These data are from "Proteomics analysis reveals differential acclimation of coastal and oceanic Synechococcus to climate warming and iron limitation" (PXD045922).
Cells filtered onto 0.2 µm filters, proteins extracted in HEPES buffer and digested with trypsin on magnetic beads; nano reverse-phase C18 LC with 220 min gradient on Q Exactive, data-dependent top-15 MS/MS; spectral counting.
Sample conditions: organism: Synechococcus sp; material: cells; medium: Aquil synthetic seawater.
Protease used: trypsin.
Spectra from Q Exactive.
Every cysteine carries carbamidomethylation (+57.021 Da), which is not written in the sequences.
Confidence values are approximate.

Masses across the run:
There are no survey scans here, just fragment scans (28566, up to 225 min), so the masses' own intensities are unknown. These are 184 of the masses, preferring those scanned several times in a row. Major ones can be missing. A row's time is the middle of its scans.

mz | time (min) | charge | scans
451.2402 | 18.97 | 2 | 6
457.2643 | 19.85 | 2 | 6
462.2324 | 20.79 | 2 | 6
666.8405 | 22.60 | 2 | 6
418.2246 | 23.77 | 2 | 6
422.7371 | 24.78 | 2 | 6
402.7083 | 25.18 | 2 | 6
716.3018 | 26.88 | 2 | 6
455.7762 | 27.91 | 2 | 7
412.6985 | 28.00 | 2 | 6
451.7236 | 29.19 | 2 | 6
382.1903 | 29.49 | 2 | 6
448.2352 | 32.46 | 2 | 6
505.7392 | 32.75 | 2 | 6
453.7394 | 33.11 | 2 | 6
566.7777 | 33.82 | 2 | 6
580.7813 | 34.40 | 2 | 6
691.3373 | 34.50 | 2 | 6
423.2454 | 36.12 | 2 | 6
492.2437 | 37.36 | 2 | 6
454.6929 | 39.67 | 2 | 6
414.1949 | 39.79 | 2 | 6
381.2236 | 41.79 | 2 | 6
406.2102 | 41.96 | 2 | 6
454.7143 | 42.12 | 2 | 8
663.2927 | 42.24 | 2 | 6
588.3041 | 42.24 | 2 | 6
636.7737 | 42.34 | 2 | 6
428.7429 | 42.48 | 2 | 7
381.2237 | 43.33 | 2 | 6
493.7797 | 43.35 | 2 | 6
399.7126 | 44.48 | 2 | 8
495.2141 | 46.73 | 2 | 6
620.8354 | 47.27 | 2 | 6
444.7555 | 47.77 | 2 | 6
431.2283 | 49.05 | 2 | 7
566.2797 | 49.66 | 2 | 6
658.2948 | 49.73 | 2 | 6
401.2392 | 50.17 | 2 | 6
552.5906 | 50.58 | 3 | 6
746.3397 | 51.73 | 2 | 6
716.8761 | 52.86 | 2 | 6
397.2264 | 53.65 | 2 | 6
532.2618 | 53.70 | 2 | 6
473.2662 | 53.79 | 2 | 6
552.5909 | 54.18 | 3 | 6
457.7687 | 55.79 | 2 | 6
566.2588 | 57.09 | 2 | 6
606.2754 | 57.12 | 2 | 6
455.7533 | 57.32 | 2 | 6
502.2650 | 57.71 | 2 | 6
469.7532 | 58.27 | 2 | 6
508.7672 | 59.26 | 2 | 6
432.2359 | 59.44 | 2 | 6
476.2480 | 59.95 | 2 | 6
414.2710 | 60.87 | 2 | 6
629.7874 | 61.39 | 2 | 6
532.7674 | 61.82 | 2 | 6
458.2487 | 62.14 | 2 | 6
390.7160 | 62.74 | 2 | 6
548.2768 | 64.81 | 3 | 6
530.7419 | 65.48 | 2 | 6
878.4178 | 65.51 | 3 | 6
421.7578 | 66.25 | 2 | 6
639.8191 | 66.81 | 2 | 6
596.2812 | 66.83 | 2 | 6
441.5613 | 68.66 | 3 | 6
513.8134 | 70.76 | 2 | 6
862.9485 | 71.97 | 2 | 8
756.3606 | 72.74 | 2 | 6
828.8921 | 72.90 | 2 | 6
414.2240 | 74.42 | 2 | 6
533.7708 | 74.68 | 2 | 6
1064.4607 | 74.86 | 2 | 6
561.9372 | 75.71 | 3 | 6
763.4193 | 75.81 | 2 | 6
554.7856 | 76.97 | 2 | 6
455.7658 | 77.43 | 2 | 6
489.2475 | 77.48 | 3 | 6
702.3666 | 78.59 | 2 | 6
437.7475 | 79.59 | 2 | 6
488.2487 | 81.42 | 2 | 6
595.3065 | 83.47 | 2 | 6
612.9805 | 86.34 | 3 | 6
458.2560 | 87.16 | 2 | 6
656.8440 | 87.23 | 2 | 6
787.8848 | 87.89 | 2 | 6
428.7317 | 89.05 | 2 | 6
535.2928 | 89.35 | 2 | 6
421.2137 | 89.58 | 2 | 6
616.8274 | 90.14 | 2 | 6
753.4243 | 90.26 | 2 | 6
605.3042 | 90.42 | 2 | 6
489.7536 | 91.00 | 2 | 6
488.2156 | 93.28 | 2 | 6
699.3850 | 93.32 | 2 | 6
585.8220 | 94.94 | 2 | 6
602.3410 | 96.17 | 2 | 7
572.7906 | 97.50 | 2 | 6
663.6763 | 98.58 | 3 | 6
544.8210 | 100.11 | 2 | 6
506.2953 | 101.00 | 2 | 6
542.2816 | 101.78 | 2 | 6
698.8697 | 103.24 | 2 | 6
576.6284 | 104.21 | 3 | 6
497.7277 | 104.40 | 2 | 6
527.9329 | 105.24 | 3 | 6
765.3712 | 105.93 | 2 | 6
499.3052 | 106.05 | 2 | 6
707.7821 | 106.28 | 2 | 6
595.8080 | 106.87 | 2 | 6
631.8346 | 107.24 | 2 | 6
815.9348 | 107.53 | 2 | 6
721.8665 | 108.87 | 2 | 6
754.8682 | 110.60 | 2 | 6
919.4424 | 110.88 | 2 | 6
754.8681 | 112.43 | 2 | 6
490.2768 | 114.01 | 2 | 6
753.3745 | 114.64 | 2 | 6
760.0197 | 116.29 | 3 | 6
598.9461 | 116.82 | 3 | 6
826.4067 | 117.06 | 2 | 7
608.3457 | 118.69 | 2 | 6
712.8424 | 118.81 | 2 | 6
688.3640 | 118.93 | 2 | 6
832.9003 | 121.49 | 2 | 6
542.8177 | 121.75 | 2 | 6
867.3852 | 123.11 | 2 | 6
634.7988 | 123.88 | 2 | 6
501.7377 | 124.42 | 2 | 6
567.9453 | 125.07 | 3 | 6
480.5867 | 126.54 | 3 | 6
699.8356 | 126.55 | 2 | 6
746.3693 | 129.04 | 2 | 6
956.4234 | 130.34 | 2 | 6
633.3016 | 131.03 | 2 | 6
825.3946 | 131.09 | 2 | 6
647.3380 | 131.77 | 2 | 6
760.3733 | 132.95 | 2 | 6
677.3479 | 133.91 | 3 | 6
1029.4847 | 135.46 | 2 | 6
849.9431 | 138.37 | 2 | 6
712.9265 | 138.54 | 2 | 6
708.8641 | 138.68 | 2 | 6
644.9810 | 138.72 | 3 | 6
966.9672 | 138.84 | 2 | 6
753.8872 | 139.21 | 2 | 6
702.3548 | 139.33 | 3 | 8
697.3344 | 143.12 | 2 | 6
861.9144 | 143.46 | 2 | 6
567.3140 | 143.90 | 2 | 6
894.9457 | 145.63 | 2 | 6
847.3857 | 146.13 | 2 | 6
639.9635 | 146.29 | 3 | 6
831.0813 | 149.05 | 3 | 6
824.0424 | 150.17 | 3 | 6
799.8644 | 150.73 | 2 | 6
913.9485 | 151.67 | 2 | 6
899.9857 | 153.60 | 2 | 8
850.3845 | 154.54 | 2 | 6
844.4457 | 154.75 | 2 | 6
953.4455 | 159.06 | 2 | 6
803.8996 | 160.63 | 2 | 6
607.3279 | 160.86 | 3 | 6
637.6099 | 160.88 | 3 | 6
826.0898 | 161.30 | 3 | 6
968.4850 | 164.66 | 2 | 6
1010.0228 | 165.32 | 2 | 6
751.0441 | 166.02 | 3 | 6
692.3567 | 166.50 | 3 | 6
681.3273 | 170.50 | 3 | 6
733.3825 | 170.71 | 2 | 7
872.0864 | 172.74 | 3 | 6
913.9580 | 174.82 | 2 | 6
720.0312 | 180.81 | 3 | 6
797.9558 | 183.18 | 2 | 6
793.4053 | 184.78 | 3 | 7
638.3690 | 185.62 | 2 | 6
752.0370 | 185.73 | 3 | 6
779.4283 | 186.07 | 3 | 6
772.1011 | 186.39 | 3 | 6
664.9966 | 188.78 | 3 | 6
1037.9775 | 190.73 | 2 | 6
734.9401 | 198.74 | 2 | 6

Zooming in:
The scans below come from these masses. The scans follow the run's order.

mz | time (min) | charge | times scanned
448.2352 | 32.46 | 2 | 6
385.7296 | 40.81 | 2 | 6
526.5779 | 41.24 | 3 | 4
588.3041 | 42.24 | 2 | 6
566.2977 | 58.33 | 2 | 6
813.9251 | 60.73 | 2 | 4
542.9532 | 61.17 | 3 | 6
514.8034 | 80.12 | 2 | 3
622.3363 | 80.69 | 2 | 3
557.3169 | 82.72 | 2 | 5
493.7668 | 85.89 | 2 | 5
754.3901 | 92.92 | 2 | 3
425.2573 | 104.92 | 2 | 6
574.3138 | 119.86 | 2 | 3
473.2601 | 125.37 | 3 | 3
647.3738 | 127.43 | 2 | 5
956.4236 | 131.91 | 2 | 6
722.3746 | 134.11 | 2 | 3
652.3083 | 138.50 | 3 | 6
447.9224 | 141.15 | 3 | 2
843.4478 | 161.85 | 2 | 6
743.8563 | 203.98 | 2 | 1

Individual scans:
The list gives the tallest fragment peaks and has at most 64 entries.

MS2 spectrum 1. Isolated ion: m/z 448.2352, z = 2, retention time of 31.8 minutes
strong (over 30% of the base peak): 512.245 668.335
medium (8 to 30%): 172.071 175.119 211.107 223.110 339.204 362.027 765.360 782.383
ID: LNGVSYSR
Confidence: 0.95
Ions assigned: 175.119 [y1] | 512.245 [y4] | 668.335 [y6] | 782.383 [y7] | 765.360 [y7-NH3] | 211.107 [b2-NH3] | 172.071 [internal NG]

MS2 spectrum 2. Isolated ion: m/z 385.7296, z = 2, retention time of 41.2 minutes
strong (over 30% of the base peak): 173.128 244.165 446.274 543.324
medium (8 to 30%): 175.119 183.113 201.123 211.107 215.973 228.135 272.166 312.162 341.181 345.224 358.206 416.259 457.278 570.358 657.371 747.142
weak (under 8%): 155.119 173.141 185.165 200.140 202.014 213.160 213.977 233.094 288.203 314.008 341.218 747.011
ID: INPTGLR
Confidence: 0.99
Ions assigned: 175.119 [y1] | 288.203 [y2] | 345.224 [y3] | 446.274 [y4] | 543.324 [y5] | 272.166 [y5++] | 657.371 [y6] | 228.135 [b2] | 211.107 [b2-NH3] | 200.140 [a2]

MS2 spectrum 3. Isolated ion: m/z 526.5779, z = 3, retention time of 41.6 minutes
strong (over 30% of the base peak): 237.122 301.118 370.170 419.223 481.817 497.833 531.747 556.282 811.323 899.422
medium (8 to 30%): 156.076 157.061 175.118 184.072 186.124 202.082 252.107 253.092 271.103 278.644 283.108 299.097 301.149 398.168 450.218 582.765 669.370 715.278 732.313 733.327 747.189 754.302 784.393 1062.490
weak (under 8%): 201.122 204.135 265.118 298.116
ID: none found

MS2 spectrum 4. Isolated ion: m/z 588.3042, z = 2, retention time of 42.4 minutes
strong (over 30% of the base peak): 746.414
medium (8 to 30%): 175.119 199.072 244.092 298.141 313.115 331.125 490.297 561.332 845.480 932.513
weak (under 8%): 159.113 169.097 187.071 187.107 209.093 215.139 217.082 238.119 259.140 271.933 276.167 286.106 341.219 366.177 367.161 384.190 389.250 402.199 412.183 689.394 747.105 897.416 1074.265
ID: GGESVGQATLTR
Confidence: 0.99
Ions assigned: 175.119 [y1] | 276.167 [y2] | 389.250 [y3] | 490.297 [y4] | 561.332 [y5] | 689.394 [y6] | 746.414 [y7] | 845.480 [y8] | 932.513 [y9] | 244.092 [b3] | 331.125 [b4] | 259.140 [y2-NH3] | 313.115 [b4-H2O] | 412.183 [b5-H2O] | 159.113 [internal SV-CO] | 169.097 [internal SV-H2O] | 187.071 [internal GE] | 187.107 [internal SV] | 199.072 [internal ES-H2O] | 215.139 [internal TL] | 217.082 [internal ES]

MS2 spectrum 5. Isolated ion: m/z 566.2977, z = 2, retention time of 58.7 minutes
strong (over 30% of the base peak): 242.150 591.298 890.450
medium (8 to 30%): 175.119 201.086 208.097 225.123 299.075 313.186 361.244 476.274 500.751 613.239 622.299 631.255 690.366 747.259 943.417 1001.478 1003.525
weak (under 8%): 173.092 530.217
ID: LQAEVDDTIK
Confidence: 0.99
Ions assigned: 361.244 [y3] | 476.274 [y4] | 591.298 [y5] | 690.366 [y6] | 890.450 [y8] | 242.150 [b2] | 313.186 [b3] | 1001.478 [y9-NH3] | 500.751 [y9-H2O++] | 225.123 [b2-NH3] | 173.092 [internal AE-CO] | 201.086 [internal AE]

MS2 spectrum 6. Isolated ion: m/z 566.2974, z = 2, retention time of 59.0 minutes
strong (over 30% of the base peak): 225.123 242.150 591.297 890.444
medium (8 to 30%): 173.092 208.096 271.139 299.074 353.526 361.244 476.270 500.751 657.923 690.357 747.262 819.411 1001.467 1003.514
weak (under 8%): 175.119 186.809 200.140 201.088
Same precursor as scan 5 and at about the same time. Recurring here: scan 5's b2, y3, y4, y5 and y8.
ID: LQAEVDDTIK
Confidence: 0.99
Ions assigned: 361.244 [y3] | 476.270 [y4] | 591.297 [y5] | 819.411 [y7] | 890.444 [y8] | 242.150 [b2] | 500.751 [y9-H2O++] | 225.123 [b2-NH3] | 173.092 [internal AE-CO] | 201.088 [internal AE]

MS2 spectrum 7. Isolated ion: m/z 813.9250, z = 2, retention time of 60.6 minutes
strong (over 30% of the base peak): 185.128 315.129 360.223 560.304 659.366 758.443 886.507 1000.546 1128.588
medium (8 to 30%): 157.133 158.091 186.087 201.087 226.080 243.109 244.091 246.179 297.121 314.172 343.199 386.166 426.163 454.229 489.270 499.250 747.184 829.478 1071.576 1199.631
ID: IAENAGANGAVVAENVK
Confidence: 0.99
Ions assigned: 246.179 [y2] | 360.223 [y3] | 489.270 [y4] | 560.304 [y5] | 659.366 [y6] | 758.443 [y7] | 829.478 [y8] | 886.507 [y9] | 1000.546 [y10] | 1071.576 [y11] | 1128.588 [y12] | 1199.631 [y13] | 185.128 [b2] | 314.172 [b3] | 499.250 [b5] | 343.199 [y3-NH3] | 157.133 [a2] | 158.091 [internal NA-CO] | 186.087 [internal NA] | 201.087 [internal AE] | 226.080 [internal EN-H2O] | 243.109 [internal NAG] | 244.091 [internal EN] | 297.121 [internal AEN-H2O] | 315.129 [internal AEN] | 386.166 [internal AENA]

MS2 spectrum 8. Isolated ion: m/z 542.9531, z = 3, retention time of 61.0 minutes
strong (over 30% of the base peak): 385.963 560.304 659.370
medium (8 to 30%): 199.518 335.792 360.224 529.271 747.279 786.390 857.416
The same neutral mass as scan 7, in a different charge state and at about the same time. The peaks in common include scan 7's y3, y5 and y6.
ID: IAENAGANGAVVAENVK
Confidence: 0.60
Ions assigned: 360.224 [y3] | 560.304 [y5] | 659.370 [y6]

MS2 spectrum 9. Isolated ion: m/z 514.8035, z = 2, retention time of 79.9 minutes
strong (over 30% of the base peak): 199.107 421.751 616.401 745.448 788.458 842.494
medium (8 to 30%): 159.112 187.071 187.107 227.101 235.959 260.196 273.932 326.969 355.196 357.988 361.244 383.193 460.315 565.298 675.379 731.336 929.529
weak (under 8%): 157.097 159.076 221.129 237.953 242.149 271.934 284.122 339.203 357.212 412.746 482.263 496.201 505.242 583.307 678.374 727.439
ID: VSPEGVVTLK
Confidence: 0.99
Ions assigned: 260.196 [y2] | 361.244 [y3] | 460.315 [y4] | 616.401 [y6] | 745.448 [y7] | 842.494 [y8] | 421.751 [y8++] | 929.529 [y9] | 187.107 [b2] | 727.439 [y7-H2O] | 412.746 [y8-H2O++] | 159.112 [a2] | 157.097 [internal GV] | 159.076 [internal EG-CO] | 187.071 [internal EG] | 199.107 [internal PE-CO] | 227.101 [internal PE] | 284.122 [internal PEG] | 357.212 [internal GVVT] | 383.193 [internal PEGV] | 482.263 [internal PEGVV] | 583.307 [internal PEGVVT]

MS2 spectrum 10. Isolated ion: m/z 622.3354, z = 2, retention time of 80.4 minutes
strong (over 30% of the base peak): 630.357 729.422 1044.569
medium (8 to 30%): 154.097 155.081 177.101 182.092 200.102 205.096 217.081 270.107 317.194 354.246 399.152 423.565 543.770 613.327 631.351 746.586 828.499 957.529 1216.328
ID: QASEVVALEAAR
Confidence: 0.99
Ions assigned: 317.194 [y3] | 630.357 [y6] | 729.422 [y7] | 828.499 [y8] | 957.529 [y9] | 1044.569 [y10] | 200.102 [b2] | 182.092 [b2-H2O] | 270.107 [b3-NH3] | 399.152 [b4-NH3] | 613.327 [precursor-H2O++] | 217.081 [internal SE]

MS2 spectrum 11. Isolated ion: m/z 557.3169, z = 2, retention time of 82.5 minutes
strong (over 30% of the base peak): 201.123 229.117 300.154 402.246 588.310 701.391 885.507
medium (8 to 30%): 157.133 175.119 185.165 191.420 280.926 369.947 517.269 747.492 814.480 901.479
ID: VEAILADGVAR
Confidence: 0.99
Ions assigned: 175.119 [y1] | 402.246 [y4] | 517.269 [y5] | 588.310 [y6] | 701.391 [y7] | 814.480 [y8] | 885.507 [y9] | 229.117 [b2] | 300.154 [b3] | 201.123 [a2]

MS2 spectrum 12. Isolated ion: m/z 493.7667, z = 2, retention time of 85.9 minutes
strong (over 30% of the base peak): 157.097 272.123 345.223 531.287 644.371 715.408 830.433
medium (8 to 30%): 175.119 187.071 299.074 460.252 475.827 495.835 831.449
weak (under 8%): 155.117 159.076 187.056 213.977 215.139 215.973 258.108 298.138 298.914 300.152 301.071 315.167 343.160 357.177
ID: GVDALADAVR
Confidence: 0.99
Ions assigned: 175.119 [y1] | 345.223 [y3] | 460.252 [y4] | 531.287 [y5] | 644.371 [y6] | 715.408 [y7] | 830.433 [y8] | 157.097 [b2] | 272.123 [b3] | 343.160 [b4] | 315.167 [a4] | 159.076 [internal DA-CO] | 187.071 [internal DA] | 258.108 [internal ADA] | 300.152 [internal DAL] | 357.177 [internal ADAV]

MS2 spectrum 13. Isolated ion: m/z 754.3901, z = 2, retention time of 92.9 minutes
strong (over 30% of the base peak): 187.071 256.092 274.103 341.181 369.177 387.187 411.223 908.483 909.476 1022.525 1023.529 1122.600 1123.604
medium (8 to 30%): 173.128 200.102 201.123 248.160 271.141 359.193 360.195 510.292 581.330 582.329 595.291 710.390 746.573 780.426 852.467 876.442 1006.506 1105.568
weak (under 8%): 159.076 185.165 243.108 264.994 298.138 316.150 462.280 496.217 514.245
ID: ADSLVNGAAQAVYTK
Confidence: 0.99
Ions assigned: 248.160 [y2] | 411.223 [y3] | 510.292 [y4] | 581.330 [y5] | 780.426 [y7] | 908.483 [y9] | 1022.525 [y10] | 187.071 [b2] | 274.103 [b3] | 387.187 [b4] | 256.092 [b3-H2O] | 369.177 [b4-H2O] | 159.076 [a2] | 359.193 [a4] | 173.128 [internal SL-CO] | 200.102 [internal AQ] | 201.123 [internal SL] | 243.108 [internal NGA] | 271.141 [internal VNG] | 298.138 [internal DSL-H2O] | 316.150 [internal DSL]

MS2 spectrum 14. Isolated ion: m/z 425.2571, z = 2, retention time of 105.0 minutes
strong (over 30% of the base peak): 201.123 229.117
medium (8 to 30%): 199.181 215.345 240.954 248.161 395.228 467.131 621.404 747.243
ID: VELIFTK
Confidence: 0.75
Other possibilities: VEIIFTK, 0.20
Mass alone cannot separate the I and L versions.
Ions assigned, assuming the first: 248.161 [y2] | 395.228 [y3] | 621.404 [y5] | 229.117 [b2] | 201.123 [a2]

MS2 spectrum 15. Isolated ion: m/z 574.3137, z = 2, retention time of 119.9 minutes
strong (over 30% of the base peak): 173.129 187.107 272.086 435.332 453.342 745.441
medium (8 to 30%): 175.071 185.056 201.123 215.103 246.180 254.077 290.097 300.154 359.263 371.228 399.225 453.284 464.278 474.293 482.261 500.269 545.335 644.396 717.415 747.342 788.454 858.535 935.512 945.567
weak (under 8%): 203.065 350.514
ID: DSSITVADLVK
Confidence: 0.99
Ions assigned: 246.180 [y2] | 359.263 [y3] | 474.293 [y4] | 545.335 [y5] | 644.396 [y6] | 745.441 [y7] | 858.535 [y8] | 945.567 [y9] | 203.065 [b2] | 290.097 [b3] | 464.278 [y9-H2O++] | 185.056 [b2-H2O] | 272.086 [b3-H2O] | 175.071 [a2] | 173.129 [internal SI-CO] | 201.123 [internal SI] | 300.154 [internal ADL] | 399.225 [internal VADL]

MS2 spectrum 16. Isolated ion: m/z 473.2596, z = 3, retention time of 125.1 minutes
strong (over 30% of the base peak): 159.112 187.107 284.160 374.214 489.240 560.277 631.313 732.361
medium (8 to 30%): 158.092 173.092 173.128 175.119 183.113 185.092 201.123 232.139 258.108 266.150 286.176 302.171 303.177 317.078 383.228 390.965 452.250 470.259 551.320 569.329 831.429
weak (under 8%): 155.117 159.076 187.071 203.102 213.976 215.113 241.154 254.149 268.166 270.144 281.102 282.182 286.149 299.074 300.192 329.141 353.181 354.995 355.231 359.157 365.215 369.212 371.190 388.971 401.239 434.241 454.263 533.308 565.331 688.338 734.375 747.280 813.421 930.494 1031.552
ID: SVVTTVVTAADAAGR
Confidence: 0.99
Ions assigned: 175.119 [y1] | 232.139 [y2] | 303.177 [y3] | 374.214 [y4] | 489.240 [y5] | 560.277 [y6] | 631.313 [y7] | 732.361 [y8] | 831.429 [y9] | 930.494 [y10] | 1031.552 [y11] | 187.107 [b2] | 286.176 [b3] | 158.092 [y1-NH3] | 215.113 [y2-NH3] | 286.149 [y3-NH3] | 813.421 [y9-H2O] | 268.166 [b3-H2O] | 369.212 [b4-H2O] | 470.259 [b5-H2O] | 569.329 [b6-H2O] | 159.112 [a2] | 159.076 [internal AD-CO] | 173.092 [internal TA] | 173.128 [internal VT-CO] | 183.113 [internal VT-H2O] | 185.092 [internal TT-H2O] | 187.071 [internal AD] | 201.123 [internal VT] | 203.102 [internal TT] | 258.108 [internal AAD] | 282.182 [internal VVT-H2O] | 284.160 [internal VTT-H2O] | 300.192 [internal VVT] | 302.171 [internal VTT] | 359.157 [internal TAAD] | 401.239 [internal VVTT]

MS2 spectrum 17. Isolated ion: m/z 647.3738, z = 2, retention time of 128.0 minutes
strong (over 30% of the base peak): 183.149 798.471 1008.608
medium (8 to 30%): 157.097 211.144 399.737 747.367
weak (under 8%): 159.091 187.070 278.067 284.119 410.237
ID: VGEPLPLAQLEK
Confidence: 0.90
Ions assigned: 798.471 [y7] | 399.737 [y7++] | 1008.608 [y9] | 157.097 [b2] | 183.149 [internal PL-CO] | 187.070 [internal GE] | 211.144 [internal PL] | 410.237 [internal PLAQ]

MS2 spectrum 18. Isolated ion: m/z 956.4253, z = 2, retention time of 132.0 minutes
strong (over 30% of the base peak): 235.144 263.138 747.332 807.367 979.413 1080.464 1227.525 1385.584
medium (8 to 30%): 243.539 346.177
ID: YVTYSAFTGDASVMEDR
Confidence: 0.90
Ions assigned: 807.367 [y7] | 979.413 [y9] | 1080.464 [y10] | 1227.525 [y11] | 1385.584 [y13] | 263.138 [b2] | 346.177 [b3-H2O] | 235.144 [a2]

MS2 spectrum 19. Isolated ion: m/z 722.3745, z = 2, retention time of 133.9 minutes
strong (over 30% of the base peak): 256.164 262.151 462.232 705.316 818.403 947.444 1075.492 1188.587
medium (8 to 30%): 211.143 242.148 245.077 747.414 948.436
ID: AAILQELQDAESR
Confidence: 0.99
Ions assigned: 262.151 [y2] | 462.232 [y4] | 705.316 [y6] | 818.403 [y7] | 947.444 [y8] | 1075.492 [y9] | 1188.587 [y10] | 256.164 [b3] | 242.148 [internal LQ]

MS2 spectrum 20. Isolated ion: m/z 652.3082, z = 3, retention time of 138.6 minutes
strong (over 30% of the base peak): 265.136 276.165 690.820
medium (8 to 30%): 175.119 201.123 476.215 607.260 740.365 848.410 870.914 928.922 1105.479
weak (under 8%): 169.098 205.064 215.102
ID: VDFNVPLNDAGAITDDTR plus a sodium ion in place of a proton (+21.982 Da), site not determined
Confidence: 0.40
Ions assigned: 175.119 [y1] | 276.165 [y2] | 607.260 [y5] | 848.410 [y8] | 690.820 [y13++] | 740.365 [y14++] | 870.914 [y16++] | 215.102 [b2] | 476.215 [b4]

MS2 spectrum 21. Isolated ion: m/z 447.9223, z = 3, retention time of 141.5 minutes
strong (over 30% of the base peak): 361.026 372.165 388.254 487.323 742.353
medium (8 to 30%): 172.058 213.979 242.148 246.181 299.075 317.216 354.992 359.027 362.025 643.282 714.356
ID: YAHVGDVIVAAVK
Confidence: 0.99
Ions assigned: 246.181 [y2] | 317.216 [y3] | 388.254 [y4] | 487.323 [y5] | 372.165 [b3] | 643.282 [b6] | 742.353 [b7] | 714.356 [a7] | 242.148 [internal VAA]

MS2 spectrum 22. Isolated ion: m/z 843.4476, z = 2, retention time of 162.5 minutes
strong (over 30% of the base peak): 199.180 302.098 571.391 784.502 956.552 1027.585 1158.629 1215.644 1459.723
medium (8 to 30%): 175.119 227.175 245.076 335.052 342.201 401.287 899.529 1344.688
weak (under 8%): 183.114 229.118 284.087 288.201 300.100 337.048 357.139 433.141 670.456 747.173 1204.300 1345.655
ID: LLDEGMAGDNVGLLLR
Confidence: 0.99
Ions assigned: 175.119 [y1] | 288.201 [y2] | 401.287 [y3] | 571.391 [y5] | 670.456 [y6] | 784.502 [y7] | 899.529 [y8] | 956.552 [y9] | 1027.585 [y10] | 1158.629 [y11] | 1215.644 [y12] | 1344.688 [y13] | 1459.723 [y14] | 227.175 [b2] | 342.201 [b3] | 199.180 [a2] | 229.118 [internal LD] | 245.076 [internal DE] | 284.087 [internal DEG-H2O] | 302.098 [internal DEG]

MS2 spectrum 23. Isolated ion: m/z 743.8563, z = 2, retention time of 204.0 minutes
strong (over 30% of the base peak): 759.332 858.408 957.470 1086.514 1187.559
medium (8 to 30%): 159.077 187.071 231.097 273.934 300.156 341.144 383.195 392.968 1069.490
ID: no peptide assigned

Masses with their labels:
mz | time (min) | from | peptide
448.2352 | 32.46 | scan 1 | LNGVSYSR
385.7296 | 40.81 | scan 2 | INPTGLR
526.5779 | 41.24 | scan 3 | not assigned
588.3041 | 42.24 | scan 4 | GGESVGQATLTR
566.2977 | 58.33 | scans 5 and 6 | LQAEVDDTIK
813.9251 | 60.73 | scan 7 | IAENAGANGAVVAENVK
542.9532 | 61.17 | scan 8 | IAENAGANGAVVAENVK (uncertain)
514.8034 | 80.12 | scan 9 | VSPEGVVTLK
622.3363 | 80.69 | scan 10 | QASEVVALEAAR
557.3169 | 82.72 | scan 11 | VEAILADGVAR
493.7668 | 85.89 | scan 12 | GVDALADAVR
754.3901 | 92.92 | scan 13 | ADSLVNGAAQAVYTK
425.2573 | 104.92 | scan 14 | VELIFTK (I or L uncertain)
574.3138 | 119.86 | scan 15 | DSSITVADLVK
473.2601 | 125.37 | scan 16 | SVVTTVVTAADAAGR
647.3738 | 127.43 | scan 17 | VGEPLPLAQLEK
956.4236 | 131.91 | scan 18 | YVTYSAFTGDASVMEDR
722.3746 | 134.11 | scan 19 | AAILQELQDAESR
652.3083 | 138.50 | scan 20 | VDFNVPLNDAGAITDDTR with a sodium ion in place of a proton (+21.982 Da); the site is not settled (only a guess)
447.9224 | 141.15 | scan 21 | YAHVGDVIVAAVK
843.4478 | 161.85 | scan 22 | LLDEGMAGDNVGLLLR
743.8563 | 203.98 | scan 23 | not assigned